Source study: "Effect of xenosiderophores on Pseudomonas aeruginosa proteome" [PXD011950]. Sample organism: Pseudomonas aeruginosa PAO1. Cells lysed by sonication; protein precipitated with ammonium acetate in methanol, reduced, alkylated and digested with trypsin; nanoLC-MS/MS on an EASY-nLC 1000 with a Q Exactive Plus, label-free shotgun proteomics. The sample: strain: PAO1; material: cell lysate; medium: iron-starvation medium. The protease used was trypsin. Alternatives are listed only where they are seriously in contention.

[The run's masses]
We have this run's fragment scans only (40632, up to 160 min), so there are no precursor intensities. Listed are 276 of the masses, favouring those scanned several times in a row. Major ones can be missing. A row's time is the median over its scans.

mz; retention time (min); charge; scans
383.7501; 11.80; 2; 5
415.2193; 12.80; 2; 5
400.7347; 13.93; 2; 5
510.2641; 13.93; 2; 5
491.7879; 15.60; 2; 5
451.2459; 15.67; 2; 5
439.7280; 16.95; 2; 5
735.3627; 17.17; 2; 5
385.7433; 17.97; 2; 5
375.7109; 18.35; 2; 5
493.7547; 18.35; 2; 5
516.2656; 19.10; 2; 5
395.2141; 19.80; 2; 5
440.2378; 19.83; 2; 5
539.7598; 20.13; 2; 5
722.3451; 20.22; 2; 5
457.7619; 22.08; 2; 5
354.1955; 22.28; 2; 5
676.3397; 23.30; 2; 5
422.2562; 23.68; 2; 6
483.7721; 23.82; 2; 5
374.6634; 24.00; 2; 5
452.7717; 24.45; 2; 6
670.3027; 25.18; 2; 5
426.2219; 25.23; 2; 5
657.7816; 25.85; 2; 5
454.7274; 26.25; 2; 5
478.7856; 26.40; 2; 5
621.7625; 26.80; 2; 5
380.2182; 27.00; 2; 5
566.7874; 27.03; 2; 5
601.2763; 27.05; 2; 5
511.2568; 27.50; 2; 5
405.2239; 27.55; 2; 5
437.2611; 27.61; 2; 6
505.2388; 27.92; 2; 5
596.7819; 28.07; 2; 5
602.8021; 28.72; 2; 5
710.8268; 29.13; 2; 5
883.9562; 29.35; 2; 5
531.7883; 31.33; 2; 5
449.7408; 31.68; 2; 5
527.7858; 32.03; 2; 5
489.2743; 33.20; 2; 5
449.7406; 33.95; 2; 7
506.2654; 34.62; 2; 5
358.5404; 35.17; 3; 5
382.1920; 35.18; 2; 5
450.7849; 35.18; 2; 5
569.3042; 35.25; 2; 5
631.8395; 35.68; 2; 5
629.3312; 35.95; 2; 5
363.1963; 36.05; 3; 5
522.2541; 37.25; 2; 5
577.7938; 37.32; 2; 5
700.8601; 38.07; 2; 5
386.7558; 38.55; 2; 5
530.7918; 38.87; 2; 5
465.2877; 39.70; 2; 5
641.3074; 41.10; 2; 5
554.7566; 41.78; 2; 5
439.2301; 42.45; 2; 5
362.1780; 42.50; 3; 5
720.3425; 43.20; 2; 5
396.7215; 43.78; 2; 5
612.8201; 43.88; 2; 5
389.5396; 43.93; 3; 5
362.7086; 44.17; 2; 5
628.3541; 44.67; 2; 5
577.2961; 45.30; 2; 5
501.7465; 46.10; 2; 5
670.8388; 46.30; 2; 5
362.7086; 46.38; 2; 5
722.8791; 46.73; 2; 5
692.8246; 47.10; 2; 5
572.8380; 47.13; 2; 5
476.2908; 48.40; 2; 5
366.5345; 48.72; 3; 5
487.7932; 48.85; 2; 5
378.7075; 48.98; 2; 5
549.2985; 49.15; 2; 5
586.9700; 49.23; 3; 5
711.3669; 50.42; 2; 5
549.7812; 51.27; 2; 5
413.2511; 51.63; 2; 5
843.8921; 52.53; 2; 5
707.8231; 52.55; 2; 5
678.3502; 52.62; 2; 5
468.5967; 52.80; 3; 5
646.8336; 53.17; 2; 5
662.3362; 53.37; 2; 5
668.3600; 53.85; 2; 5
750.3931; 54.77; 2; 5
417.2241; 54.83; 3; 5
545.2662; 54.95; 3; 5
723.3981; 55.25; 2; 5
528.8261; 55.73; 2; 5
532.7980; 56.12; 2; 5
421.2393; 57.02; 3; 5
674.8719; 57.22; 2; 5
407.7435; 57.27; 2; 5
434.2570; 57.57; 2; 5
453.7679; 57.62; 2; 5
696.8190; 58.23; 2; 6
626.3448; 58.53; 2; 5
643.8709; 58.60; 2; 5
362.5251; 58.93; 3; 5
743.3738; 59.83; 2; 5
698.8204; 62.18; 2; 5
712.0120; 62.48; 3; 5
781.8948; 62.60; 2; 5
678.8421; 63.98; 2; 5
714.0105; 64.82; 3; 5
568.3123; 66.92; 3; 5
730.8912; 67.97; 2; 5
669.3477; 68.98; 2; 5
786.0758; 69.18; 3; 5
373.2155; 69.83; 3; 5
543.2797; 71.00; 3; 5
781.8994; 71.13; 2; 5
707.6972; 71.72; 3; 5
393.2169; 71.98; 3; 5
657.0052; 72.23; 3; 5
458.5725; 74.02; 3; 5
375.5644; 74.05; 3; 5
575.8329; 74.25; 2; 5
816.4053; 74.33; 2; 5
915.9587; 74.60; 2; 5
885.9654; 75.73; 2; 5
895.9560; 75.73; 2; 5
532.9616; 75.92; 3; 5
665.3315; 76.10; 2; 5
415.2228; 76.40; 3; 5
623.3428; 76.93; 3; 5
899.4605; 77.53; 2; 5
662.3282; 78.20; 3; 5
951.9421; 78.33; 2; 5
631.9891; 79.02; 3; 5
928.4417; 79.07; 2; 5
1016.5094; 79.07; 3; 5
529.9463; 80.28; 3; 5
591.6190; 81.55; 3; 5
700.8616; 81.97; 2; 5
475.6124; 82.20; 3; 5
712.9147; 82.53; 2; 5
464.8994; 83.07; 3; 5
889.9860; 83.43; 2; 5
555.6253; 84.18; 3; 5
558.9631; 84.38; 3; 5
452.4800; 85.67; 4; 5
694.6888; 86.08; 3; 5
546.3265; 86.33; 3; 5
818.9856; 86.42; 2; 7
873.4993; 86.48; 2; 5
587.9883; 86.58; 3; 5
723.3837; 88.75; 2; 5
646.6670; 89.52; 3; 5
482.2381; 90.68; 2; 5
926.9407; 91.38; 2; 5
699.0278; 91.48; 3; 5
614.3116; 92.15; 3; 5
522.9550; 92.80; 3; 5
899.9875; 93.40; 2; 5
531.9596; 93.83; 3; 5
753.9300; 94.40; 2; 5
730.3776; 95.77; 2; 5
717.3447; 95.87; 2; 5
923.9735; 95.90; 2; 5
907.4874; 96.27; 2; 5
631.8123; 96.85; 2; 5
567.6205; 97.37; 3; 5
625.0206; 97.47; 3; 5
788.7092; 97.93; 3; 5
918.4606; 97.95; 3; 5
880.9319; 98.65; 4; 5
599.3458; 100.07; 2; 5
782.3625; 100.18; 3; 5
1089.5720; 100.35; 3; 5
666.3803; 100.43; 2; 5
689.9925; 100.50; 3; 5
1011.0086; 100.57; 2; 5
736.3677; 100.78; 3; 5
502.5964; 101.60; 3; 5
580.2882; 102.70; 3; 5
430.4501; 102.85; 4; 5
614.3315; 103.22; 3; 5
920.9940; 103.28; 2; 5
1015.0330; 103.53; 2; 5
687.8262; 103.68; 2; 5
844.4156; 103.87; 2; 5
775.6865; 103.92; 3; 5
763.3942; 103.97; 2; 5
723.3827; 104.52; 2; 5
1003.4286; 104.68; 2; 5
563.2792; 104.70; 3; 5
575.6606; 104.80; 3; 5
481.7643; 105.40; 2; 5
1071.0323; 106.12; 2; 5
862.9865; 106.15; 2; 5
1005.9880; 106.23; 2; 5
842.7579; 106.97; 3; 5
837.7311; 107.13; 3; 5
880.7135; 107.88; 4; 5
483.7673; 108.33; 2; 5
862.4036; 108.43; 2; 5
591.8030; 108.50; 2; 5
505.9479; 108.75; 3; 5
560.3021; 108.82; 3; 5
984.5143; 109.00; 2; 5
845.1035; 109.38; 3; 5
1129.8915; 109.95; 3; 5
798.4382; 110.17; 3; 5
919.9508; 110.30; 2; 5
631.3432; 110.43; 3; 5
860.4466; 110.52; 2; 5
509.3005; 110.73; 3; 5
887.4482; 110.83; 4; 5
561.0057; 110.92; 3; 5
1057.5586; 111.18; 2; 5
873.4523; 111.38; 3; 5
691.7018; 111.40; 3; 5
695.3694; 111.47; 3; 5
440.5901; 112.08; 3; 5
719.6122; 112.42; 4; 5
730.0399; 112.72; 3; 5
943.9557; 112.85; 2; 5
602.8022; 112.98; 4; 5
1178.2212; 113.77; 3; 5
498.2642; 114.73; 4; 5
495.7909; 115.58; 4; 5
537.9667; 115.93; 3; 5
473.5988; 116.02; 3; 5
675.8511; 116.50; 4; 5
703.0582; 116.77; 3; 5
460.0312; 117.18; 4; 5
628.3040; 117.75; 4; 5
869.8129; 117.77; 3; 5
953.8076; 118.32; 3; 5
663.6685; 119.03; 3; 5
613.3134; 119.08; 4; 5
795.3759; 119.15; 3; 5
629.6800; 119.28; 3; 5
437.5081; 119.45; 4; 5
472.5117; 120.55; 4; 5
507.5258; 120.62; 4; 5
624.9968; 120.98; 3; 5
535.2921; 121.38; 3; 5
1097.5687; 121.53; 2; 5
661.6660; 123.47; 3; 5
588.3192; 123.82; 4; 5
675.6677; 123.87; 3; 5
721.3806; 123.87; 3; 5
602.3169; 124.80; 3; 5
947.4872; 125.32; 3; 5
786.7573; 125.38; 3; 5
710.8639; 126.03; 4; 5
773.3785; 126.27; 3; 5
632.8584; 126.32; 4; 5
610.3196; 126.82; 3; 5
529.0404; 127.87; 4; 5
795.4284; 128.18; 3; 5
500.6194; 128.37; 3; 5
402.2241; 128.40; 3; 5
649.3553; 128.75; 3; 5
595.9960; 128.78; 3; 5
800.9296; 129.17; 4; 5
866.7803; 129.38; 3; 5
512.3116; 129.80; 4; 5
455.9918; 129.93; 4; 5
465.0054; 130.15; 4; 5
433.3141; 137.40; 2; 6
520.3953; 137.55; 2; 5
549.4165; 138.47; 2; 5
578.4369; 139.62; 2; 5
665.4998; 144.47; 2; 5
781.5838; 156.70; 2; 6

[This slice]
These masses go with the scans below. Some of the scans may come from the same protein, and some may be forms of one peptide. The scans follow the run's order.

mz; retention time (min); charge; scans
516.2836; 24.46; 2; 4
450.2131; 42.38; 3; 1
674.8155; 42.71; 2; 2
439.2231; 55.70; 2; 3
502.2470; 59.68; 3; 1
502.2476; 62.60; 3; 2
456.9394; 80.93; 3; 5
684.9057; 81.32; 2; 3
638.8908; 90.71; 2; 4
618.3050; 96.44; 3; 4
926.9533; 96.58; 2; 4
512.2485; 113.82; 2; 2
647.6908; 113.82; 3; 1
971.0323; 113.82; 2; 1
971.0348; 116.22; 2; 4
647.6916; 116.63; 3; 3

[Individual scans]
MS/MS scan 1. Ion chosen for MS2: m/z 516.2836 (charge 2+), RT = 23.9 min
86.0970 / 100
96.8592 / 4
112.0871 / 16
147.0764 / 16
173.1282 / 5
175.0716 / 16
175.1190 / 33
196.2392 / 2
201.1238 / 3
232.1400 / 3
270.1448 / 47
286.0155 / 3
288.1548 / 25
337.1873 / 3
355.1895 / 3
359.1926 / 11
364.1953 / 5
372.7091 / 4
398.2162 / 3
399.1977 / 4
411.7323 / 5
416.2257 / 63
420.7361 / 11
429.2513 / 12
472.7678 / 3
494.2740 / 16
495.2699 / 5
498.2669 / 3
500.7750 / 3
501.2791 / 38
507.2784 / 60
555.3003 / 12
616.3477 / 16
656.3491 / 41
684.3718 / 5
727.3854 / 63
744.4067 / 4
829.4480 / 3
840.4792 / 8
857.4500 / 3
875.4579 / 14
Best candidate: SSIATRPSGR
Reliability: 99%
Could also be: nothing close
Protein: Putative hydro-lyase PA2116 (PA2116, Q9I1Z9)
Peaks accounted for: y1 at 175.1190; y2 at 232.1400; y4 at 416.2257; y6^2+ at 337.1873; y7 at 744.4067; y7^2+ at 372.7091; y8^2+ at 429.2513; y9^2+ at 472.7678; b2 at 175.0716; b3 at 288.1548; b4 at 359.1926; b6 at 616.3477; b9 at 857.4500; y4-H2O at 398.2162; y4-NH3 at 399.1977; y5-NH3 at 555.3003; y6-NH3 at 656.3491; y7-NH3 at 727.3854; y7-NH3^2+ at 364.1953; y8-NH3^2+ at 420.7361; b3-H2O at 270.1448; a2 at 147.0764; a9 at 829.4480; precursor-H2O^2+ at 507.2784; int. SI-CO at 173.1282; int. SI at 201.1238; L/I immonium at 86.0970; R-NH3 immonium at 112.0871

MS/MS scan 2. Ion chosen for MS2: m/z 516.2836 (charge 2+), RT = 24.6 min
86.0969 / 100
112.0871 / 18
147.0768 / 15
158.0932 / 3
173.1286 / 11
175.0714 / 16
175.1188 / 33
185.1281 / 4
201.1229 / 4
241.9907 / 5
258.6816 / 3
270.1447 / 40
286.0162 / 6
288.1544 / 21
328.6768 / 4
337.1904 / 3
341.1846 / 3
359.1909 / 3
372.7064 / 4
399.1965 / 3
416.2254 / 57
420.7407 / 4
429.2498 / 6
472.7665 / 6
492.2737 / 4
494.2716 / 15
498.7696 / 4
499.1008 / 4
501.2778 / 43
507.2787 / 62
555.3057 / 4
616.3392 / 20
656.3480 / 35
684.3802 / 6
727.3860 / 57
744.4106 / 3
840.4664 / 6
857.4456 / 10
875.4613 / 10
The same precursor as scan 1. Recurring here: scan 1's b9, y1, y4, y6^2+, y7, y7^2+, y8^2+ and y9^2+.
Best candidate: SSIATRPSGR
Reliability: 99%
Could also be: nothing close
Protein: Putative hydro-lyase PA2116 (PA2116, Q9I1Z9)
Peaks accounted for: y1 at 175.1188; y4 at 416.2254; y6^2+ at 337.1904; y7 at 744.4106; y7^2+ at 372.7064; y8^2+ at 429.2498; y9^2+ at 472.7665; b2 at 175.0714; b3 at 288.1544; b4 at 359.1909; b6 at 616.3392; b9 at 857.4456; y1-NH3 at 158.0932; y4-NH3 at 399.1965; y6-NH3 at 656.3480; y6-NH3^2+ at 328.6768; y7-NH3 at 727.3860; y8-NH3 at 840.4664; y8-NH3^2+ at 420.7407; b3-H2O at 270.1447; b4-H2O at 341.1846; a2 at 147.0768; precursor-H2O^2+ at 507.2787; int. SI-CO at 173.1286; int. IA at 185.1281; int. SI at 201.1229; L/I immonium at 86.0969; R-NH3 immonium at 112.0871

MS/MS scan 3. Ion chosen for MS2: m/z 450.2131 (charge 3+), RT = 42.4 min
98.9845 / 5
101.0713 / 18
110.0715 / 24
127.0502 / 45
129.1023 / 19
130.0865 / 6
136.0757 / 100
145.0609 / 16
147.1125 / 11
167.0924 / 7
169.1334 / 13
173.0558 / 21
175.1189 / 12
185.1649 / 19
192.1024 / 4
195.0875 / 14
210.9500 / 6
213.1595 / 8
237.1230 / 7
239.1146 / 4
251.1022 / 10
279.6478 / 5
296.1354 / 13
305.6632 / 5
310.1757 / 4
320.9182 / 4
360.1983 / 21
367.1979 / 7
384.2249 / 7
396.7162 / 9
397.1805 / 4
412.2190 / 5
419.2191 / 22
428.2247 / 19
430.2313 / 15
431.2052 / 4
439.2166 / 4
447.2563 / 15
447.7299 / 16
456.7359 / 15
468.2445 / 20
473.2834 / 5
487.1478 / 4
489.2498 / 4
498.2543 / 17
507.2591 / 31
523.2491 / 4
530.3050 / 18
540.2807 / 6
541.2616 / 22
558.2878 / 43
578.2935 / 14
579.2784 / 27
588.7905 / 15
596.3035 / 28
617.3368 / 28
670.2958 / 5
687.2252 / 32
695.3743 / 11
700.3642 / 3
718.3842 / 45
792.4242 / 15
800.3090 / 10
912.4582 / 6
Best candidate: GDYTGHTSGLGQR
Reliability: 99%
Could also be: nothing close
Protein: Putative hydro-lyase PA2116 (PA2116, Q9I1Z9)
Peaks accounted for: y1 at 175.1189; y3 at 360.1983; y4 at 473.2834; y5 at 530.3050; y6 at 617.3368; y7 at 718.3842; y8^2+ at 428.2247; y9 at 912.4582; y9^2+ at 456.7359; y10^2+ at 507.2591; y11^2+ at 588.7905; y12^3+ at 431.2052; b2 at 173.0558; y8-H2O^2+ at 419.2191; y9-H2O^2+ at 447.7299; y10-H2O^2+ at 498.2543; a2 at 145.0609; int. GH-CO at 167.0924; int. GH at 195.0875; int. HT at 239.1146; int. TGH at 296.1354; int. TGHT at 397.1805; Q immonium at 101.0713; H immonium at 110.0715; Y immonium at 136.0757
Looks chimeric with: KSVDQPVQTGYK, 3+, precursor 450.57. Ions: y1 at 147.1125; y2 at 310.1757; y3 at 367.1979; b4 at 430.2313; y4 at 468.2445; b5 at 558.2878; y5 at 596.3035; y6 at 695.3743; y7 at 792.4242

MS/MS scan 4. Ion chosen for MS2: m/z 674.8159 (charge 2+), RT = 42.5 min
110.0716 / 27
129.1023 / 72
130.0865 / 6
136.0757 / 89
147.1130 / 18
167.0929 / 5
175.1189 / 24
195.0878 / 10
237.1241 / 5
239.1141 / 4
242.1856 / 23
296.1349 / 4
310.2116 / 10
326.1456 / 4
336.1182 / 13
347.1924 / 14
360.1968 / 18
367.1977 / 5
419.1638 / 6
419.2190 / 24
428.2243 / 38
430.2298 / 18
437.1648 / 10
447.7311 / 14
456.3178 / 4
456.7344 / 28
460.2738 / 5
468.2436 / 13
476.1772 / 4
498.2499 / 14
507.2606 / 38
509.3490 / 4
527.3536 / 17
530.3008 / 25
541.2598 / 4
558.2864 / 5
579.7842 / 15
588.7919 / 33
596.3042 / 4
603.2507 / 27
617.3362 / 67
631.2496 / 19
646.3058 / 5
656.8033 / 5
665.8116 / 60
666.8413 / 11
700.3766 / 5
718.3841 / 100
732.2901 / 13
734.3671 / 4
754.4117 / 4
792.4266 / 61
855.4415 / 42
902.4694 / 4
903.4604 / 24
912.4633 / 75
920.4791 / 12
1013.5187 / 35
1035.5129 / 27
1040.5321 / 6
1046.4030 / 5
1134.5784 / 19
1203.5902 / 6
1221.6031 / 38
Same neutral mass as scan 3, at another charge and at about the same time. Shared peaks include scan 3's y5, y6, y7, y8^2+, y9, y9^2+, y10^2+ and y11^2+.
Best candidate: GDYTGHTSGLGQR
Reliability: 99%
Could also be: nothing close
Protein: Putative hydro-lyase PA2116 (PA2116, Q9I1Z9)
Peaks accounted for: y1 at 175.1189; y3 at 360.1968; y5 at 530.3008; y6 at 617.3362; y7 at 718.3841; y8 at 855.4415; y8^2+ at 428.2243; y9 at 912.4633; y9^2+ at 456.7344; y10 at 1013.5187; y10^2+ at 507.2606; y11^2+ at 588.7919; y12^2+ at 646.3058; b3 at 336.1182; b4 at 437.1648; b6 at 631.2496; b7 at 732.2901; y7-H2O at 700.3766; y8-H2O^2+ at 419.2190; y9-H2O^2+ at 447.7311; y10-H2O^2+ at 498.2499; y11-H2O^2+ at 579.7842; b5-H2O at 476.1772; a6 at 603.2507; precursor-H2O^2+ at 665.8116; int. GH-CO at 167.0929; int. GH at 195.0878; int. HT at 239.1141; int. TGH at 296.1349; int. HTS at 326.1456; H immonium at 110.0716; Y immonium at 136.0757
Looks chimeric with: KSVDQPVQTGYK, 2+, precursor 675.36. Ions: y1 at 147.1130; y3 at 367.1977; b4 at 430.2298; y4 at 468.2436; b5 at 558.2864; y5 at 596.3042; b7 at 754.4117; y7 at 792.4266; y8 at 920.4791; y9 at 1035.5129; b10 at 1040.5321; y10 at 1134.5784; y11 at 1221.6031

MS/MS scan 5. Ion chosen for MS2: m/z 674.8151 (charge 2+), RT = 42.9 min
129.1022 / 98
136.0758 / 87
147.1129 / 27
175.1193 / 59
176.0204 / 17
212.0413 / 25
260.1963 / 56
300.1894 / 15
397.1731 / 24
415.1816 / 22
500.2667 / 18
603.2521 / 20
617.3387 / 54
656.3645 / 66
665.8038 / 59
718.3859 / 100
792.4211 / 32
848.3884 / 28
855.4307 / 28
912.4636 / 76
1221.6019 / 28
The same precursor as scan 4 and at about the same time. Recurring here: scan 4's y1, y6, y7 and y9.
Best candidate: GDYTGHTSGLGQR
Reliability: 90%
Could also be: nothing close
Protein: Putative hydro-lyase PA2116 (PA2116, Q9I1Z9)
Peaks accounted for: y1 at 175.1193; y6 at 617.3387; y7 at 718.3859; y9 at 912.4636; Y immonium at 136.0758

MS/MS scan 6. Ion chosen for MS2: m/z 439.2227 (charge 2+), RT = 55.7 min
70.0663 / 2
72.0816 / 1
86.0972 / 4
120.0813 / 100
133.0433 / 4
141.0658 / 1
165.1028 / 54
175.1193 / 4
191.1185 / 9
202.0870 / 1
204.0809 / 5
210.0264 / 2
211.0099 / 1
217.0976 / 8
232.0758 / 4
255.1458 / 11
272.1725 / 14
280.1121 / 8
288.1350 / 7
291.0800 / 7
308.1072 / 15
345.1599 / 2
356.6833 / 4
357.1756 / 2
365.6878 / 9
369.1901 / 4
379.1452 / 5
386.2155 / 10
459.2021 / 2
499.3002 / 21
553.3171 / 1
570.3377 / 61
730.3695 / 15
Best candidate: FC[Carbamidomethyl]ALNPR
Reliability: 99%
Could also be: nothing close
Protein: Putative hydro-lyase PA2116 (PA2116, Q9I1Z9) (or a close relative)
Peaks accounted for: y1 at 175.1193; y2 at 272.1725; y3 at 386.2155; y4 at 499.3002; y5 at 570.3377; y6 at 730.3695; y6^2+ at 365.6878; b2 at 308.1072; b3 at 379.1452; y2-NH3 at 255.1458; y3-NH3 at 369.1901; y6-NH3^2+ at 357.1756; a2 at 280.1121; int. C[Carbamidomethyl]A-CO at 204.0809; int. C[Carbamidomethyl]A at 232.0758; int. C[Carbamidomethyl]AL at 345.1599; int. C[Carbamidomethyl]ALN at 459.2021; P immonium at 70.0663; L/I immonium at 86.0972; F immonium at 120.0813; C(cam) immonium at 133.0433

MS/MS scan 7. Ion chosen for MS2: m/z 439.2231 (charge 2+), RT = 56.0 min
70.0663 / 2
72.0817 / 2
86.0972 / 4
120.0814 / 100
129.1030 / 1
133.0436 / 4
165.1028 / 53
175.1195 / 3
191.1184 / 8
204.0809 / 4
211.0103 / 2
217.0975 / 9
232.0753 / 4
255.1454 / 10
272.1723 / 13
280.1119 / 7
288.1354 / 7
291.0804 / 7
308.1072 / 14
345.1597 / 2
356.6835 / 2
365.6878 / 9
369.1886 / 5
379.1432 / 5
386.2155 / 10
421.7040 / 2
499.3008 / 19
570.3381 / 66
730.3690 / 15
The same precursor as scan 6 and at about the same time. Shared peaks include that scan's b3, y1, y2, y3, y4, y5, y6 and y6^2+.
Best candidate: FC[Carbamidomethyl]ALNPR
Reliability: 99%
Could also be: nothing close
Protein: Putative hydro-lyase PA2116 (PA2116, Q9I1Z9) (or a close relative)
Peaks accounted for: y1 at 175.1195; y2 at 272.1723; y3 at 386.2155; y4 at 499.3008; y5 at 570.3381; y6 at 730.3690; y6^2+ at 365.6878; b2 at 308.1072; b3 at 379.1432; y2-NH3 at 255.1454; y3-NH3 at 369.1886; a2 at 280.1119; int. C[Carbamidomethyl]A-CO at 204.0809; int. C[Carbamidomethyl]A at 232.0753; int. C[Carbamidomethyl]AL at 345.1597; P immonium at 70.0663; L/I immonium at 86.0972; F immonium at 120.0814; C(cam) immonium at 133.0436

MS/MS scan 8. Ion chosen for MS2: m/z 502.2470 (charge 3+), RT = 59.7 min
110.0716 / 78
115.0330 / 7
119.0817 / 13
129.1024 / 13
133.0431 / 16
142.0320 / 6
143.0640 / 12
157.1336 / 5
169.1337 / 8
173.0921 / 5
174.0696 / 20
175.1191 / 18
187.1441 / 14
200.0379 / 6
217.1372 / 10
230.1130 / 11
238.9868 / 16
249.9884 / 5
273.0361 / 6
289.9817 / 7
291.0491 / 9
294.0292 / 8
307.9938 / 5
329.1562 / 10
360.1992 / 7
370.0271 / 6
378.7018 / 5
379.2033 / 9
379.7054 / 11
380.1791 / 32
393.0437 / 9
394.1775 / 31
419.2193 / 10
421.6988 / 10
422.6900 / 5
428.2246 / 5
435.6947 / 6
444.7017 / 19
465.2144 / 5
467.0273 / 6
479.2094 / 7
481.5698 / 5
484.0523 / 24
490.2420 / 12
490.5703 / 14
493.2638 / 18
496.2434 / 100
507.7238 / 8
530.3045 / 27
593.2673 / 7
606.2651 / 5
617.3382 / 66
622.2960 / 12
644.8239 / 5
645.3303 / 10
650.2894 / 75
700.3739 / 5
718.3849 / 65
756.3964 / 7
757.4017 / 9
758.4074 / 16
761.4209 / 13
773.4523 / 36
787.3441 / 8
Compared with scan 3, the neutral mass is about 156.10 Da heavier. Recurring here: scan 3's y1, y3, y5, y6, y7 and y8^2+. Moved by the same mass: scan 3's b2 to 329.1562 (b3 here).
Best candidate: RGDYTGHTSGLGQR
Reliability: 99%
Could also be: nothing close
Protein: Putative hydro-lyase PA2116 (PA2116, Q9I1Z9)
Peaks accounted for: y1 at 175.1191; y3 at 360.1992; y5 at 530.3045; y6 at 617.3382; y7 at 718.3849; y8^2+ at 428.2246; b3 at 329.1562; b5 at 593.2673; b6 at 650.2894; b7 at 787.3441; b7^2+ at 394.1775; b8^2+ at 444.7017; y7-H2O at 700.3739; y8-H2O^2+ at 419.2193; b8-H2O^2+ at 435.6947; b9-H2O^2+ at 479.2094; b10-H2O^2+ at 507.7238; a6 at 622.2960; precursor-H2O^3+ at 496.2434; H immonium at 110.0716

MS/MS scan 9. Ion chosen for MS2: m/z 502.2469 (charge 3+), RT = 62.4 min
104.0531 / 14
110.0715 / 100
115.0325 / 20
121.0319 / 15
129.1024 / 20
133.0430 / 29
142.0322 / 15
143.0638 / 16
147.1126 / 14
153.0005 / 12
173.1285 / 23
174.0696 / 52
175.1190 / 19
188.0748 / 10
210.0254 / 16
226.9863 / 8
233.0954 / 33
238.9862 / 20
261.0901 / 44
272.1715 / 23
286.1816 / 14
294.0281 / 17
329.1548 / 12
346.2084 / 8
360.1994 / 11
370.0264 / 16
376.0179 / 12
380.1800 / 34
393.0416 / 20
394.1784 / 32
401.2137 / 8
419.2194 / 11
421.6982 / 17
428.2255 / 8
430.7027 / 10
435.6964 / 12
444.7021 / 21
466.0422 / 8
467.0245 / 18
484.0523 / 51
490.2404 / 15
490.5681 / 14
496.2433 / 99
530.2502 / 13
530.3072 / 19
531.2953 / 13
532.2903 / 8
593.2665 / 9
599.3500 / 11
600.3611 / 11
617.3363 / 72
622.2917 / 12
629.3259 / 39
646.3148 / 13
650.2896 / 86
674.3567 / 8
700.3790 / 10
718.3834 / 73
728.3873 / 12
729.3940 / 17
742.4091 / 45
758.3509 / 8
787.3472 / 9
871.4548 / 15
Same precursor as scan 8, but 3 min later. Recurring here: that scan's b7^2+, b8^2+, y1, y3, y5, y6, y7 and y8^2+.
Best candidate: RGDYTGHTSGLGQR
Reliability: 99%
Could also be: nothing close
Protein: Putative hydro-lyase PA2116 (PA2116, Q9I1Z9)
Peaks accounted for: y1 at 175.1190; y3 at 360.1994; y5 at 530.3072; y6 at 617.3363; y7 at 718.3834; y8^2+ at 428.2255; b3 at 329.1548; b5 at 593.2665; b6 at 650.2896; b7 at 787.3472; b7^2+ at 394.1784; b8^2+ at 444.7021; y7-H2O at 700.3790; y8-H2O^2+ at 419.2194; b8-H2O^2+ at 435.6964; a6 at 622.2917; precursor-H2O^3+ at 496.2433; H immonium at 110.0715

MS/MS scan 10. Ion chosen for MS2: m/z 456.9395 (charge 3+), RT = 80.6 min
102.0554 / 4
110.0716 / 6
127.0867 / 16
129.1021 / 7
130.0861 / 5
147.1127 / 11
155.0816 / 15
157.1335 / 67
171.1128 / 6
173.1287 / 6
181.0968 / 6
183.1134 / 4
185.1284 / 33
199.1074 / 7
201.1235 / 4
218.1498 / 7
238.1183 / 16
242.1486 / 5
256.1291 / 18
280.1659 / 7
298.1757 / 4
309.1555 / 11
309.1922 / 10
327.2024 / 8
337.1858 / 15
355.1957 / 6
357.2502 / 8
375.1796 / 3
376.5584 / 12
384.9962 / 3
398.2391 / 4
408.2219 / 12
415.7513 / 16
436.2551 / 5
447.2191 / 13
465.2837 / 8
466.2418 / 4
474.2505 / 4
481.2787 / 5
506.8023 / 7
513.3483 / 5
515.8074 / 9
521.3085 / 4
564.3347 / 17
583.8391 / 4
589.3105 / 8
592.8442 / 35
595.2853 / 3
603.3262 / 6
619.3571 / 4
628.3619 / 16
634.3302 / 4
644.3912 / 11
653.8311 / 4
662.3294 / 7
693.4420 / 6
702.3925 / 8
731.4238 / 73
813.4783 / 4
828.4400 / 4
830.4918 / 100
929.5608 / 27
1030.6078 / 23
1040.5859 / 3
Best candidate: LAGPTVVSMRPLK
Reliability: 99%
Could also be: nothing close
Protein: Putative hydro-lyase PA2116 (PA2116, Q9I1Z9) (or a close relative)
Peaks accounted for: y1 at 147.1127; y3 at 357.2502; y4 at 513.3483; y5 at 644.3912; y6 at 731.4238; y7 at 830.4918; y7^2+ at 415.7513; y8 at 929.5608; y8^2+ at 465.2837; y9 at 1030.6078; y9^2+ at 515.8074; y10^2+ at 564.3347; y10^3+ at 376.5584; y11^2+ at 592.8442; y12^2+ at 628.3619; b2 at 185.1284; b3 at 242.1486; y1-H2O at 129.1021; y1-NH3 at 130.0861; y9-H2O^2+ at 506.8023; y11-H2O^2+ at 583.8391; y12-H2O^2+ at 619.3571; b6-H2O at 521.3085; a2 at 157.1335; int. GP-CO at 127.0867; int. GP at 155.0816; int. PT-CO at 171.1128; int. TV-CO at 173.1287; int. PT-H2O at 181.0968; int. TV-H2O at 183.1134; int. PT at 199.1074; int. TV at 201.1235; int. GPT-H2O at 238.1183; int. GPT at 256.1291; int. PTV-H2O at 280.1659; int. PTV at 298.1757; int. GPTV at 355.1957; int. SMR at 375.1796; int. VSMR at 474.2505

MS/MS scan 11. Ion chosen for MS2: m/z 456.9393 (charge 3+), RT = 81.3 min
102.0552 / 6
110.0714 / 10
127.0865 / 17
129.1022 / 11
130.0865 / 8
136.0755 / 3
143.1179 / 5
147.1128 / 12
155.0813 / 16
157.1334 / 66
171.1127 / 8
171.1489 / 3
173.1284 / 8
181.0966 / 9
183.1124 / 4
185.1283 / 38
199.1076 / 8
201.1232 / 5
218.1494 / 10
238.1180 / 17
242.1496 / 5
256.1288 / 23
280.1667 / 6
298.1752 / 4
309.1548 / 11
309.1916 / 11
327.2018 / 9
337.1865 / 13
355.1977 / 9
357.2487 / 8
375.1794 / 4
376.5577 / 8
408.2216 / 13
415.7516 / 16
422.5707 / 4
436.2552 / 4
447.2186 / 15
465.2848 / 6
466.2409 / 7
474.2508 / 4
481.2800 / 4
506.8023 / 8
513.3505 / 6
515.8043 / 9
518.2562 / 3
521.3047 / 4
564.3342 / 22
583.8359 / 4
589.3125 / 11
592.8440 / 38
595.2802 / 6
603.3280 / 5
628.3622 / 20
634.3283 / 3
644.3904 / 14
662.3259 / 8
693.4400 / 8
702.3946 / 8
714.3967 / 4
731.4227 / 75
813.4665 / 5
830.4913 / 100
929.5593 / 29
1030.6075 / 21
Same precursor as scan 10. Shared peaks include scan 10's y8, y8^2+, y9, y9^2+, y10^2+, y10^3+, y11^2+ and y12^2+.
Best candidate: LAGPTVVSMRPLK
Reliability: 99%
Could also be: nothing close
Protein: Putative hydro-lyase PA2116 (PA2116, Q9I1Z9) (or a close relative)
Peaks accounted for: y1 at 147.1128; y3 at 357.2487; y4 at 513.3505; y5 at 644.3904; y6 at 731.4227; y7 at 830.4913; y7^2+ at 415.7516; y8 at 929.5593; y8^2+ at 465.2848; y9 at 1030.6075; y9^2+ at 515.8043; y10^2+ at 564.3342; y10^3+ at 376.5577; y11^2+ at 592.8440; y12^2+ at 628.3622; b2 at 185.1283; b3 at 242.1496; y1-H2O at 129.1022; y1-NH3 at 130.0865; y6-NH3 at 714.3967; y7-NH3 at 813.4665; y9-H2O^2+ at 506.8023; y11-H2O^2+ at 583.8359; b6-H2O at 521.3047; a2 at 157.1334; int. GP-CO at 127.0865; int. GP at 155.0813; int. PT-CO at 171.1127; int. TV-CO at 173.1284; int. PT-H2O at 181.0966; int. TV-H2O at 183.1124; int. PT at 199.1076; int. TV at 201.1232; int. GPT-H2O at 238.1180; int. GPT at 256.1288; int. PTV-H2O at 280.1667; int. PTV at 298.1752; int. GPTV at 355.1977; int. SMR at 375.1794; int. VSMR at 474.2508

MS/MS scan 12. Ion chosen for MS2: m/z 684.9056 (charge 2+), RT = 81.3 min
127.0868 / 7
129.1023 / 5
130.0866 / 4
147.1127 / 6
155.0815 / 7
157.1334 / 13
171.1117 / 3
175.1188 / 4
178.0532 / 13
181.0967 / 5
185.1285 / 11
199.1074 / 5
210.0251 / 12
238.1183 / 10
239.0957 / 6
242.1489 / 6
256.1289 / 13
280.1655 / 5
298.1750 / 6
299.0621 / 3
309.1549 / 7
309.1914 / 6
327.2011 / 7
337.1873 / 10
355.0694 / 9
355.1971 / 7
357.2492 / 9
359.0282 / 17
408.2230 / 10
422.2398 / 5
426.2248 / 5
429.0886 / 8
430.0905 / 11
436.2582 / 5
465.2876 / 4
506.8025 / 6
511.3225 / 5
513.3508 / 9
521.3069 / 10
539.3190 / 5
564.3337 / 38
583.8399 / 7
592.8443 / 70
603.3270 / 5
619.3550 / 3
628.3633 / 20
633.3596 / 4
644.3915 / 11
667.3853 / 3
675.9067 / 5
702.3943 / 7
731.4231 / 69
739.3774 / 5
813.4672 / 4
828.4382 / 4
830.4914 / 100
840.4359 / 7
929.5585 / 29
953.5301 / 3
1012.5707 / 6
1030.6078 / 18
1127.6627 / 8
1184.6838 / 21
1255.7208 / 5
Same neutral mass as scan 10, at another charge. Shared peaks include scan 10's y6, y7, y8, y8^2+, y9, y10^2+, y11^2+ and y12^2+.
Best candidate: LAGPTVVSMRPLK
Reliability: 99%
Could also be: nothing close
Protein: Putative hydro-lyase PA2116 (PA2116, Q9I1Z9) (or a close relative)
Peaks accounted for: y1 at 147.1127; y3 at 357.2492; y4 at 513.3508; y5 at 644.3915; y6 at 731.4231; y7 at 830.4914; y8 at 929.5585; y8^2+ at 465.2876; y9 at 1030.6078; y10 at 1127.6627; y10^2+ at 564.3337; y11 at 1184.6838; y11^2+ at 592.8443; y12 at 1255.7208; y12^2+ at 628.3633; b2 at 185.1285; b3 at 242.1489; b6 at 539.3190; y1-H2O at 129.1023; y1-NH3 at 130.0866; y7-NH3 at 813.4672; y9-H2O^2+ at 506.8025; y11-H2O^2+ at 583.8399; y12-H2O^2+ at 619.3550; b5-H2O at 422.2398; b6-H2O at 521.3069; a2 at 157.1334; a6 at 511.3225; precursor-H2O^2+ at 675.9067; int. GP-CO at 127.0868; int. GP at 155.0815; int. PT-CO at 171.1117; int. PT-H2O at 181.0967; int. PT at 199.1074; int. GPT-H2O at 238.1183; int. GPT at 256.1289; int. PTV-H2O at 280.1655; int. PTV at 298.1750; int. GPTV at 355.1971

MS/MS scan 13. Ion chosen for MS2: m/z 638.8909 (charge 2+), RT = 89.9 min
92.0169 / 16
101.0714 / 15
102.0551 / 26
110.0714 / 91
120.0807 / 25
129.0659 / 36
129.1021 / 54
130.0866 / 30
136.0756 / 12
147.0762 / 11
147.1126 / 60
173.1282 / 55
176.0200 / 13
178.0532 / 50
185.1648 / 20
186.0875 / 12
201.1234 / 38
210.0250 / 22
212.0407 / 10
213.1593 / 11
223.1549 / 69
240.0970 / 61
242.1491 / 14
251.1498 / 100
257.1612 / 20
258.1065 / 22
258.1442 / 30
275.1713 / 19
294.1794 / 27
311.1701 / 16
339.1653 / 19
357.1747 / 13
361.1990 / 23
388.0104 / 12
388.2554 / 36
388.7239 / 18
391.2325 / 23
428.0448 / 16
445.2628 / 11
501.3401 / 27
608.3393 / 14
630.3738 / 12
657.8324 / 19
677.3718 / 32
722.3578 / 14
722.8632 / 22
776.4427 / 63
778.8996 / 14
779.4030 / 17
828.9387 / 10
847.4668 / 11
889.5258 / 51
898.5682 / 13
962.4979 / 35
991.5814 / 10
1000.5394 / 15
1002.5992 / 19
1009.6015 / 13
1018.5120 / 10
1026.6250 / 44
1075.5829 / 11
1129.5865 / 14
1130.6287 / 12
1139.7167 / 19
Best candidate: HLQANLVILQK
Reliability: 99%
Could also be: nothing close
Protein: Putative hydro-lyase PA2116 (PA2116, Q9I1Z9) (or a close relative)
Peaks accounted for: y1 at 147.1126; y2 at 275.1713; y3 at 388.2554; y4 at 501.3401; y8 at 898.5682; y9 at 1026.6250; y10 at 1139.7167; b2 at 251.1498; b6 at 677.3718; b7 at 776.4427; b7^2+ at 388.7239; b8 at 889.5258; b8^2+ at 445.2628; b9 at 1002.5992; y1-H2O at 129.1021; y1-NH3 at 130.0866; y2-H2O at 257.1612; y2-NH3 at 258.1442; y9-NH3 at 1009.6015; b3-H2O at 361.1990; a2 at 223.1549; precursor-NH3^2+ at 630.3738; int. LV-CO at 185.1648; int. AN at 186.0875; int. LV at 213.1593; int. LQ at 242.1491; Q immonium at 101.0714; H immonium at 110.0714
Looks chimeric with: EQVLENAETYKSQVFK, 3+, precursor 638.33. Ions: b2 at 258.1065; y2 at 294.1794; b3 at 357.1747; y5 at 608.3393; y8 at 1000.5394; y9 at 1129.5865

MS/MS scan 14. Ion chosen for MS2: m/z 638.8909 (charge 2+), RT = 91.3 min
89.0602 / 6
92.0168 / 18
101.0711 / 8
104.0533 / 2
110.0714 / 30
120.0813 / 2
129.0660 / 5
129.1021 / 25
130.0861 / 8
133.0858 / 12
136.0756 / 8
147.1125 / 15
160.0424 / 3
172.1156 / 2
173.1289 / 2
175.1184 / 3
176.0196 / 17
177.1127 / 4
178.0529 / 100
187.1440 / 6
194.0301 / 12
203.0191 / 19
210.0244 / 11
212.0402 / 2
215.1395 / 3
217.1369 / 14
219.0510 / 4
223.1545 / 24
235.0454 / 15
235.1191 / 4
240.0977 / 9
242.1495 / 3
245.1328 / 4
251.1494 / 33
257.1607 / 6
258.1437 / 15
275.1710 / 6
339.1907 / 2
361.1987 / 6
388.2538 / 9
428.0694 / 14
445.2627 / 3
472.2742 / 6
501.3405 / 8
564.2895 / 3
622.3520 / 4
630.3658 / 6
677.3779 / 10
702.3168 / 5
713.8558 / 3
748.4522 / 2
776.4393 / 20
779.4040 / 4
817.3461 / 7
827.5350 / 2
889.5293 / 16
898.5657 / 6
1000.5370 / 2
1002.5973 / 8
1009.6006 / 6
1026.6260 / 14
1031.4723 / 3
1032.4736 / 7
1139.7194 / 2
The same precursor as scan 13. Recurring here: scan 13's b9, y1, y2, y3, y4, y8, y9 and y10.
Best candidate: HLQANLVILQK
Reliability: 99%
Could also be: nothing close
Protein: Putative hydro-lyase PA2116 (PA2116, Q9I1Z9) (or a close relative)
Peaks accounted for: y1 at 147.1125; y2 at 275.1710; y3 at 388.2538; y4 at 501.3405; y7 at 827.5350; y8 at 898.5657; y9 at 1026.6260; y10 at 1139.7194; b2 at 251.1494; b5 at 564.2895; b6 at 677.3779; b6^2+ at 339.1907; b7 at 776.4393; b8 at 889.5293; b8^2+ at 445.2627; b9 at 1002.5973; y1-H2O at 129.1021; y1-NH3 at 130.0861; y2-H2O at 257.1607; y2-NH3 at 258.1437; y9-NH3 at 1009.6006; b3-H2O at 361.1987; a2 at 223.1545; precursor-NH3^2+ at 630.3658; Q immonium at 101.0711; H immonium at 110.0714

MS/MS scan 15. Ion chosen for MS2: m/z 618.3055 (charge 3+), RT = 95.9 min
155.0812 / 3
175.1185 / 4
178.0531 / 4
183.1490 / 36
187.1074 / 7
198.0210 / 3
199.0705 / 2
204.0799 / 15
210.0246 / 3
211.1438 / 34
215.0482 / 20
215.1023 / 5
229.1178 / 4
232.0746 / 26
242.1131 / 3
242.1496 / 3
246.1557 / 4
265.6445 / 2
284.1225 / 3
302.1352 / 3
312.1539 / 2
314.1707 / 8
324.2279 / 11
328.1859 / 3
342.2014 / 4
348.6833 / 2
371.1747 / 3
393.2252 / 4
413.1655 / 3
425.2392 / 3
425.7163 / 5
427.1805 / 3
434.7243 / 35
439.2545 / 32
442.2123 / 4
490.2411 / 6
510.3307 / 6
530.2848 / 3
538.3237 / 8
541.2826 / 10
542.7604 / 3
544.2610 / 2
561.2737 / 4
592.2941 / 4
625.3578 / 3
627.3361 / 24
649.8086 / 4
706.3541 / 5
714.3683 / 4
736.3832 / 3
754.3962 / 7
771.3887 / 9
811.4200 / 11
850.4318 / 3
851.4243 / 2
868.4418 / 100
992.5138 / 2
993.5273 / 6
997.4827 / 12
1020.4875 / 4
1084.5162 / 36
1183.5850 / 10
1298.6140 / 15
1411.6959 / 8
Best candidate: AC[Carbamidomethyl]PLLDVSEPGSPHFAR
Reliability: 99%
Could also be: nothing close
Protein: Putative hydro-lyase PA2116 (PA2116, Q9I1Z9) (or a close relative)
Peaks accounted for: y1 at 175.1185; y2 at 246.1557; y3 at 393.2252; y4 at 530.2848; y4^2+ at 265.6445; y5 at 627.3361; y5^2+ at 314.1707; y6 at 714.3683; y7 at 771.3887; y8 at 868.4418; y8^2+ at 434.7243; y9 at 997.4827; y10 at 1084.5162; y10^2+ at 542.7604; y11 at 1183.5850; y11^2+ at 592.2941; y12 at 1298.6140; y12^2+ at 649.8086; y13 at 1411.6959; y13^2+ at 706.3541; y15^2+ at 811.4200; y15^3+ at 541.2826; b2 at 232.0746; b4 at 442.2123; y6-H2O^2+ at 348.6833; y8-H2O at 850.4318; y8-H2O^2+ at 425.7163; y9-H2O^2+ at 490.2411; a2 at 204.0799; int. PG at 155.0812; int. PL-CO at 183.1490; int. VS at 187.1074; int. PL at 211.1438; int. DV at 215.1023; int. LD at 229.1178; int. PGS at 242.1131; int. EPG at 284.1225; int. DVS at 302.1352; int. PLL at 324.2279; int. LDV at 328.1859; int. LLD at 342.2014; int. C[Carbamidomethyl]PL at 371.1747; int. PLLD at 439.2545; int. PLLDV at 538.3237; int. PLLDVS at 625.3578

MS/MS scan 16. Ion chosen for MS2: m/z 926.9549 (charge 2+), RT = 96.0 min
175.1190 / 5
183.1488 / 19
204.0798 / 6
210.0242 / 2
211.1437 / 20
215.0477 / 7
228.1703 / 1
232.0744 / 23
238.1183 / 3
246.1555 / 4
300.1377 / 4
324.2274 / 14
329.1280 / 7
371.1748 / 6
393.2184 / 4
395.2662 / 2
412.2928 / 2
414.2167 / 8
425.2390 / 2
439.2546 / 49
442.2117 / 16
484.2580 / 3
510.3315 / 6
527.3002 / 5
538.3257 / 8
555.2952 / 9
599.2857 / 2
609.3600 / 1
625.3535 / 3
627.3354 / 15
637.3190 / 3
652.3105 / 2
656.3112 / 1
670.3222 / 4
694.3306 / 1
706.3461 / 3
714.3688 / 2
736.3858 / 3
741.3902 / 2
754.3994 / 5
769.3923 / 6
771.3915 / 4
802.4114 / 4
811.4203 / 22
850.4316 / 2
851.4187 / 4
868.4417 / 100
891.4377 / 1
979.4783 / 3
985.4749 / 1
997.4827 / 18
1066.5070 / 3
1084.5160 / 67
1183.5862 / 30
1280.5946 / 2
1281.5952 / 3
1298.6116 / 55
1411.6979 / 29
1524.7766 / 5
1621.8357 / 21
The same neutral mass as scan 15, in a different charge state and at about the same time. Shared peaks include that scan's y8, y9, y10, y11, y12, y13, y13^2+ and y15^2+.
Best candidate: AC[Carbamidomethyl]PLLDVSEPGSPHFAR
Reliability: 99%
Could also be: nothing close
Protein: Putative hydro-lyase PA2116 (PA2116, Q9I1Z9) (or a close relative)
Peaks accounted for: y1 at 175.1190; y2 at 246.1555; y5 at 627.3354; y6 at 714.3688; y7 at 771.3915; y8 at 868.4417; y9 at 997.4827; y10 at 1084.5160; y11 at 1183.5862; y12 at 1298.6116; y13 at 1411.6979; y13^2+ at 706.3461; y14 at 1524.7766; y15 at 1621.8357; y15^2+ at 811.4203; y16^2+ at 891.4377; b2 at 232.0744; b3 at 329.1280; b4 at 442.2117; b5 at 555.2952; b6 at 670.3222; b7 at 769.3923; b9 at 985.4749; y8-H2O at 850.4316; y8-NH3 at 851.4187; y9-H2O at 979.4783; y10-H2O at 1066.5070; y12-H2O at 1280.5946; y12-NH3 at 1281.5952; y15-H2O^2+ at 802.4114; b6-H2O at 652.3105; a2 at 204.0798; a4 at 414.2167; a5 at 527.3002; int. PL-CO at 183.1488; int. PL at 211.1437; int. PLL at 324.2274; int. C[Carbamidomethyl]PL at 371.1748; int. PLLD at 439.2546; int. C[Carbamidomethyl]PLL at 484.2580; int. PLLDV at 538.3257; int. PLLDVS at 625.3535

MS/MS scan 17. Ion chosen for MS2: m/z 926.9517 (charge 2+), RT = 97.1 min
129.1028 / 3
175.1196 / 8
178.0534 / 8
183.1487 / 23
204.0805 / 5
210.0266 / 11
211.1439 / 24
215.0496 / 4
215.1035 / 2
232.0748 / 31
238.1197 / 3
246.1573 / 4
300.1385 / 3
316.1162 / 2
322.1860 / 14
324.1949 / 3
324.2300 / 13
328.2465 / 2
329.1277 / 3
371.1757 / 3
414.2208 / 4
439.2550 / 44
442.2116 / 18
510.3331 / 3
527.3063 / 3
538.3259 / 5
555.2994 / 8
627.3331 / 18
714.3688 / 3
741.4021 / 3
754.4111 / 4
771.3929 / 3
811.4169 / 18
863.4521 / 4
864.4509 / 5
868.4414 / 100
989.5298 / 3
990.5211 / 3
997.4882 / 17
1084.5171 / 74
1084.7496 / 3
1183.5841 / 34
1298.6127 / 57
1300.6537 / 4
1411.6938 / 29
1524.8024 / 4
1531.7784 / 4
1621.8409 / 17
The same neutral mass as scan 15, in a different charge state. Recurring here: that scan's y7, y8, y9, y10, y11, y12, y13 and y15^2+.
Best candidate: AC[Carbamidomethyl]PLLDVSEPGSPHFAR
Reliability: 99%
Could also be: nothing close
Protein: Putative hydro-lyase PA2116 (PA2116, Q9I1Z9) (or a close relative)
Peaks accounted for: y1 at 175.1196; y2 at 246.1573; y5 at 627.3331; y6 at 714.3688; y7 at 771.3929; y8 at 868.4414; y9 at 997.4882; y10 at 1084.5171; y11 at 1183.5841; y12 at 1298.6127; y13 at 1411.6938; y14 at 1524.8024; y15 at 1621.8409; y15^2+ at 811.4169; b2 at 232.0748; b3 at 329.1277; b4 at 442.2116; b5 at 555.2994; a2 at 204.0805; int. PL-CO at 183.1487; int. PL at 211.1439; int. DV at 215.1035; int. PLL at 324.2300; int. C[Carbamidomethyl]PL at 371.1757; int. PLLD at 439.2550; int. PLLDV at 538.3259

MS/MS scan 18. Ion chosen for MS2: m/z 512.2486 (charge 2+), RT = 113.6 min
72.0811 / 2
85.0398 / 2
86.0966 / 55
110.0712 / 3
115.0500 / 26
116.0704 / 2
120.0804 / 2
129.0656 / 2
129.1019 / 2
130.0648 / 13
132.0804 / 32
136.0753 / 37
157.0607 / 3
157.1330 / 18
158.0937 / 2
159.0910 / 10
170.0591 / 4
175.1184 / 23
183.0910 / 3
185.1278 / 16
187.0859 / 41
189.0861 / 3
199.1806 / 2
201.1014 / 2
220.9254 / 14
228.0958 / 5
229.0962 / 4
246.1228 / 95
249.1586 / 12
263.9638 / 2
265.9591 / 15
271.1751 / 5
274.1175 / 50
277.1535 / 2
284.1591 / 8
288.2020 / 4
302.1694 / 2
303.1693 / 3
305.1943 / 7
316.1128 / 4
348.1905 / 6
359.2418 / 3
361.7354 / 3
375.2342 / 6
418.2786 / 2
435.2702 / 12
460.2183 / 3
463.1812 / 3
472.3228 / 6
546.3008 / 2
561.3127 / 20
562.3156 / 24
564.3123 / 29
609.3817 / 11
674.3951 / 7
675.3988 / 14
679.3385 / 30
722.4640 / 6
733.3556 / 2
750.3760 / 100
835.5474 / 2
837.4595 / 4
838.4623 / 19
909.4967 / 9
Best candidate: SWADEFLR
Reliability: 99%
Could also be: nothing close
Protein: Putative hydro-lyase PA2116 (PA2116, Q9I1Z9) (or a close relative)
Peaks accounted for: y1 at 175.1184; y2 at 288.2020; y3 at 435.2702; y4 at 564.3123; y5 at 679.3385; y6 at 750.3760; b2 at 274.1175; y1-NH3 at 158.0937; y2-NH3 at 271.1751; y4-H2O at 546.3008; y6-NH3 at 733.3556; y7-NH3^2+ at 460.2183; a2 at 246.1228; int. ADE at 316.1128; int. ADEF at 463.1812; L/I immonium at 86.0966; F immonium at 120.0804; W immonium at 159.0910
Looks chimeric with: STLLHLLAR, 2+, precursor 512.32. Ions: b2 at 189.0861; b3 at 302.1694; y3 at 359.2418; y4 at 472.3228; y5 at 609.3817; y6 at 722.4640; y7 at 835.5474

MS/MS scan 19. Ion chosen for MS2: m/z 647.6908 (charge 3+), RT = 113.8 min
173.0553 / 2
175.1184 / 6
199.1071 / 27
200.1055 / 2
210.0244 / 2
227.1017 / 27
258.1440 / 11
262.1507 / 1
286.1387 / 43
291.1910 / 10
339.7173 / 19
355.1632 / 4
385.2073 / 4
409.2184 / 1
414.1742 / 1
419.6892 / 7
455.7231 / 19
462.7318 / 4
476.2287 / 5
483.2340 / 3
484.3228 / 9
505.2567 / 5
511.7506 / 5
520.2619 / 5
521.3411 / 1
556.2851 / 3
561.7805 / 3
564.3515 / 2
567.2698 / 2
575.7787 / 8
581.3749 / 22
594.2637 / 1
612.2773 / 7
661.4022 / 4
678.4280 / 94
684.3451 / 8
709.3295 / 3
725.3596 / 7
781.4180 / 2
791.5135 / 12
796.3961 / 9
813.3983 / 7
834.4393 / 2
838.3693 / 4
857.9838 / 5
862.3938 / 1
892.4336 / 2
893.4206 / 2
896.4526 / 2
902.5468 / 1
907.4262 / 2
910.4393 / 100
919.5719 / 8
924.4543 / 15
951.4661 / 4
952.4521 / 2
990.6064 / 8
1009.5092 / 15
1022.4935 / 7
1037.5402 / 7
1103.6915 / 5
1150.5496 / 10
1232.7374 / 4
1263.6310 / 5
Best candidate: PEPTFHELAQLPPPVLR
Reliability: 99%
Could also be: nothing close
Protein: Putative hydro-lyase PA2116 (PA2116, Q9I1Z9) (or a close relative)
Peaks accounted for: y1 at 175.1184; y4 at 484.3228; y5 at 581.3749; y5^2+ at 291.1910; y6 at 678.4280; y6^2+ at 339.7173; y7 at 791.5135; y8 at 919.5719; y9 at 990.6064; y10 at 1103.6915; y11 at 1232.7374; y15^2+ at 857.9838; b2 at 227.1017; b6 at 709.3295; b7 at 838.3693; b7^2+ at 419.6892; b8^2+ at 476.2287; b9 at 1022.4935; b9^2+ at 511.7506; b10 at 1150.5496; b10^2+ at 575.7787; b11 at 1263.6310; y5-NH3 at 564.3515; y6-NH3 at 661.4022; y8-NH3 at 902.5468; b10-NH3^2+ at 567.2698; a2 at 199.1071; int. FHE at 414.1742; int. PTFH at 483.2340; int. PTFHE at 612.2773; int. PTFHEL at 725.3596
Looks chimeric with: DGIVPEQFFSR, 2+, precursor 647.83. Ions: b2 at 173.0553; y2 at 262.1507; b3 at 286.1387; b4 at 385.2073; y3 at 409.2184; y4 at 556.2851; y5 at 684.3451; y7 at 910.4393; y8 at 1009.5092

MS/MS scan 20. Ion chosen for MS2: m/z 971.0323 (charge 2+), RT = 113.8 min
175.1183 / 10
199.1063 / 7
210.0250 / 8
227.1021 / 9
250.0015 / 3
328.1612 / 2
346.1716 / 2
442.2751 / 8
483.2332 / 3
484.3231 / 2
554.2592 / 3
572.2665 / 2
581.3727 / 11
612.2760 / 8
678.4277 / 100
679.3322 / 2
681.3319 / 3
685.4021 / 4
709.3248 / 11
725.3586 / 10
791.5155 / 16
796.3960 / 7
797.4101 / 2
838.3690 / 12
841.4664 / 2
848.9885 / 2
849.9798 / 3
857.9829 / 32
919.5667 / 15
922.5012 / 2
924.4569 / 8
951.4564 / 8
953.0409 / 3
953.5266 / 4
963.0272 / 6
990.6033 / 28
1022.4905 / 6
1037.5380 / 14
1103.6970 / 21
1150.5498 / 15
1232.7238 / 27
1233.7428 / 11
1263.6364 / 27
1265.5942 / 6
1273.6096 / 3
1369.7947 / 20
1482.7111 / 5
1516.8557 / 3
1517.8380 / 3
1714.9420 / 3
Same neutral mass as scan 19, at another charge and at about the same time. Recurring here: that scan's y5, y6, y7, y8, y9, y10, y11 and y15^2+.
Best candidate: PEPTFHELAQLPPPVLR
Reliability: 99%
Could also be: nothing close
Protein: Putative hydro-lyase PA2116 (PA2116, Q9I1Z9) (or a close relative)
Peaks accounted for: y1 at 175.1183; y4 at 484.3231; y5 at 581.3727; y6 at 678.4277; y7 at 791.5155; y8 at 919.5667; y9 at 990.6033; y10 at 1103.6970; y11 at 1232.7238; y12 at 1369.7947; y12^2+ at 685.4021; y13 at 1516.8557; y15 at 1714.9420; y15^2+ at 857.9829; y16^2+ at 922.5012; b2 at 227.1021; b5 at 572.2665; b6 at 709.3248; b7 at 838.3690; b8 at 951.4564; b9 at 1022.4905; b10 at 1150.5498; b11 at 1263.6364; y15-H2O^2+ at 848.9885; b5-H2O at 554.2592; a2 at 199.1063; a6 at 681.3319; int. PTFH at 483.2332; int. PTFHE at 612.2760; int. PTFHEL at 725.3586

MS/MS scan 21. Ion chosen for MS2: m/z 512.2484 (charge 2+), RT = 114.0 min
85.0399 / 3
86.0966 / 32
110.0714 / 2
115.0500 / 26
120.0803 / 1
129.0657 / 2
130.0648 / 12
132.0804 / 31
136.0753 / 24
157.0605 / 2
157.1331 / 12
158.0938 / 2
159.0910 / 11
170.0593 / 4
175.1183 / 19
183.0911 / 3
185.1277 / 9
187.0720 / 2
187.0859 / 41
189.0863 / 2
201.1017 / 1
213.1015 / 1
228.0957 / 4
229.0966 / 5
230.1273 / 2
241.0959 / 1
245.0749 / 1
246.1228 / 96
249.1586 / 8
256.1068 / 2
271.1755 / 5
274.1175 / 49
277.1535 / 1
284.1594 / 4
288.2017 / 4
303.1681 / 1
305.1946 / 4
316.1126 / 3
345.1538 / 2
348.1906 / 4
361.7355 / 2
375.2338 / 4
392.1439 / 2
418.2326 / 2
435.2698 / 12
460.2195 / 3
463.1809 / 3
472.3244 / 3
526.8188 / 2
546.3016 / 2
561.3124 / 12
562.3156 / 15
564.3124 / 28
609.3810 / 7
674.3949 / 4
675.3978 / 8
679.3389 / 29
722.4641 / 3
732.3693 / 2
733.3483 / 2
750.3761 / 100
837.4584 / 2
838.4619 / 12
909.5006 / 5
Same precursor as scan 18 and at about the same time. Shared peaks include that scan's b2, y1, y2, y3, y4, y5 and y6.
Best candidate: SWADEFLR
Reliability: 99%
Could also be: nothing close
Protein: Putative hydro-lyase PA2116 (PA2116, Q9I1Z9) (or a close relative)
Peaks accounted for: y1 at 175.1183; y2 at 288.2017; y3 at 435.2698; y4 at 564.3124; y5 at 679.3389; y6 at 750.3761; b2 at 274.1175; b3 at 345.1538; y1-NH3 at 158.0938; y2-NH3 at 271.1755; y4-H2O at 546.3016; y6-H2O at 732.3693; y6-NH3 at 733.3483; y7-NH3^2+ at 460.2195; b2-H2O at 256.1068; a2 at 246.1228; int. AD at 187.0720; int. DE at 245.0749; int. ADE at 316.1126; int. DEF at 392.1439; int. ADEF at 463.1809; L/I immonium at 86.0966; F immonium at 120.0803; W immonium at 159.0910
Looks chimeric with: LAYIWSLR, 2+, precursor 511.30. Ions: b2 at 185.1277; b3 at 348.1906; y3 at 375.2338; y4 at 561.3124; y5 at 674.3949; y6 at 837.4584

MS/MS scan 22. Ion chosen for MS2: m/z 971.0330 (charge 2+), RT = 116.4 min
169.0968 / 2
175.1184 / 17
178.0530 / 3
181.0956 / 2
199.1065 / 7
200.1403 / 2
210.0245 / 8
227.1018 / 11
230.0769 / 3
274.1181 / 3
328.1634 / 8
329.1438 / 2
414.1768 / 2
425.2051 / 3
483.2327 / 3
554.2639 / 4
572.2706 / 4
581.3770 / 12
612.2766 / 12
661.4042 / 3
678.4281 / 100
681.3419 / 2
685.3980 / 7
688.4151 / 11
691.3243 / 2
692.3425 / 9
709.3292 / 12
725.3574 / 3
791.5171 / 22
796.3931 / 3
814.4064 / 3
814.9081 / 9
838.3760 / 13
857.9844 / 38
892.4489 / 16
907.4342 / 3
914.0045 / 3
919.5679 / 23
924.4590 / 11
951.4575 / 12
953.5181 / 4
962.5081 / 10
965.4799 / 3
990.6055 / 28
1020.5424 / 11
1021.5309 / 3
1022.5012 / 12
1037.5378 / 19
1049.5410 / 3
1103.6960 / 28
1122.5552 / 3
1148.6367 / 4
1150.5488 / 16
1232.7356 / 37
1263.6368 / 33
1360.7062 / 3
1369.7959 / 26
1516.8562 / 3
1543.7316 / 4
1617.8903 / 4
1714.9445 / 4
Same neutral mass as scan 19, at another charge, but 3 min later. Recurring here: scan 19's y5, y6, y7, y8, y9, y10, y11 and y15^2+.
Best candidate: PEPTFHELAQLPPPVLR
Reliability: 99%
Could also be: nothing close
Protein: Putative hydro-lyase PA2116 (PA2116, Q9I1Z9) (or a close relative)
Peaks accounted for: y1 at 175.1184; y5 at 581.3770; y6 at 678.4281; y7 at 791.5171; y8 at 919.5679; y9 at 990.6055; y10 at 1103.6960; y11 at 1232.7356; y12 at 1369.7959; y12^2+ at 685.3980; y13 at 1516.8562; y14 at 1617.8903; y15 at 1714.9445; y15^2+ at 857.9844; b2 at 227.1018; b4 at 425.2051; b5 at 572.2706; b6 at 709.3292; b7 at 838.3760; b8 at 951.4575; b9 at 1022.5012; b10 at 1150.5488; b11 at 1263.6368; b12 at 1360.7062; y6-NH3 at 661.4042; y16-NH3^2+ at 914.0045; b5-H2O at 554.2639; b6-H2O at 691.3243; a2 at 199.1065; a10 at 1122.5552; precursor-NH3^2+ at 962.5081; int. FHE at 414.1768; int. PTFH at 483.2327; int. PTFHE at 612.2766; int. PTFHEL at 725.3574

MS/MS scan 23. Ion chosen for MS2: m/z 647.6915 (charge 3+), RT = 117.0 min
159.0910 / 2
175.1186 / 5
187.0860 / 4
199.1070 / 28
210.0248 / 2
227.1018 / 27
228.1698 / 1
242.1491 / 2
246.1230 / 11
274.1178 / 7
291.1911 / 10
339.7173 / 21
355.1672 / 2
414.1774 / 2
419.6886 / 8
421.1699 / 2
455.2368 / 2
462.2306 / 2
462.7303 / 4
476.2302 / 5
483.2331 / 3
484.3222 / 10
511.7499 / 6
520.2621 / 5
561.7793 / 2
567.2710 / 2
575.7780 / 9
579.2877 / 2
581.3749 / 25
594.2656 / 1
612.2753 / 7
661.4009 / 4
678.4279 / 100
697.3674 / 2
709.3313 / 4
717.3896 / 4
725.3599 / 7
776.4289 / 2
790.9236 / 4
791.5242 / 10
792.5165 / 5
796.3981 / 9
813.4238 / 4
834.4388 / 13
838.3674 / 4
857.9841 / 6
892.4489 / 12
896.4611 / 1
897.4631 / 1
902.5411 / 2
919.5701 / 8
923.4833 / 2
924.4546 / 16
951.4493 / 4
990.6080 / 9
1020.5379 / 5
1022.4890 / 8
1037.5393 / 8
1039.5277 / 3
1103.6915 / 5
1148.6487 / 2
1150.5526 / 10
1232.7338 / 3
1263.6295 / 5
The same neutral mass as scan 22, in a different charge state. Shared peaks include that scan's y1, y5, y6, y8, y9, y10, y11 and y15^2+.
Best candidate: PEPTFHELAQLPPPVLR
Reliability: 99%
Could also be: nothing close
Protein: Putative hydro-lyase PA2116 (PA2116, Q9I1Z9) (or a close relative)
Peaks accounted for: y1 at 175.1186; y4 at 484.3222; y5 at 581.3749; y5^2+ at 291.1911; y6 at 678.4279; y6^2+ at 339.7173; y8 at 919.5701; y9 at 990.6080; y10 at 1103.6915; y11 at 1232.7338; y15^2+ at 857.9841; b2 at 227.1018; b6 at 709.3313; b6^2+ at 355.1672; b7 at 838.3674; b7^2+ at 419.6886; b8 at 951.4493; b8^2+ at 476.2302; b9 at 1022.4890; b9^2+ at 511.7499; b10 at 1150.5526; b10^2+ at 575.7780; b11 at 1263.6295; y6-NH3 at 661.4009; y8-NH3 at 902.5411; b10-NH3^2+ at 567.2710; a2 at 199.1070; int. QL at 242.1491; int. FHE at 414.1774; int. PTFH at 483.2331; int. PTFHE at 612.2753; int. PTFHEL at 725.3599

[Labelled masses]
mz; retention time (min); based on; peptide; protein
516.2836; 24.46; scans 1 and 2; SSIATRPSGR; PA2116
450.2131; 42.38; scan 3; GDYTGHTSGLGQR; PA2116
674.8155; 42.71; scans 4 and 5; GDYTGHTSGLGQR; PA2116
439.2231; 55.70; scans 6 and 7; FC[Carbamidomethyl]ALNPR; PA2116 (or a close relative)
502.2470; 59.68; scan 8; RGDYTGHTSGLGQR; PA2116
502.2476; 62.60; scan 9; RGDYTGHTSGLGQR; PA2116
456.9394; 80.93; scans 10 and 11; LAGPTVVSMRPLK; PA2116 (or a close relative)
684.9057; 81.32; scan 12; LAGPTVVSMRPLK; PA2116 (or a close relative)
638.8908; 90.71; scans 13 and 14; HLQANLVILQK; PA2116 (or a close relative)
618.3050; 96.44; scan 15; AC[Carbamidomethyl]PLLDVSEPGSPHFAR; PA2116 (or a close relative)
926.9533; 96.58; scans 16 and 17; AC[Carbamidomethyl]PLLDVSEPGSPHFAR; PA2116 (or a close relative)
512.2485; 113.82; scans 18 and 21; SWADEFLR; PA2116 (or a close relative)
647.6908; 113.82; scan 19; PEPTFHELAQLPPPVLR; PA2116 (or a close relative)
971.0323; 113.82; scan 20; PEPTFHELAQLPPPVLR; PA2116 (or a close relative)
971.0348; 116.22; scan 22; PEPTFHELAQLPPPVLR; PA2116 (or a close relative)
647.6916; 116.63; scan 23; PEPTFHELAQLPPPVLR; PA2116 (or a close relative)

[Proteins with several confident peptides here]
- Scans 1, 2, 3, 4, 5, 6, 7, 8, 9, 10, 11, 12, 13, 14, 15, 16, 17, 18, 19, 20, 21, 22 and 23: 9 peptides of Putative hydro-lyase PA2116 (PA2116, Q9I1Z9). These scans cover residues 2-18, 23-79 and 152-174 of its 265 residues. 6 of the peptides could also come from a close relative.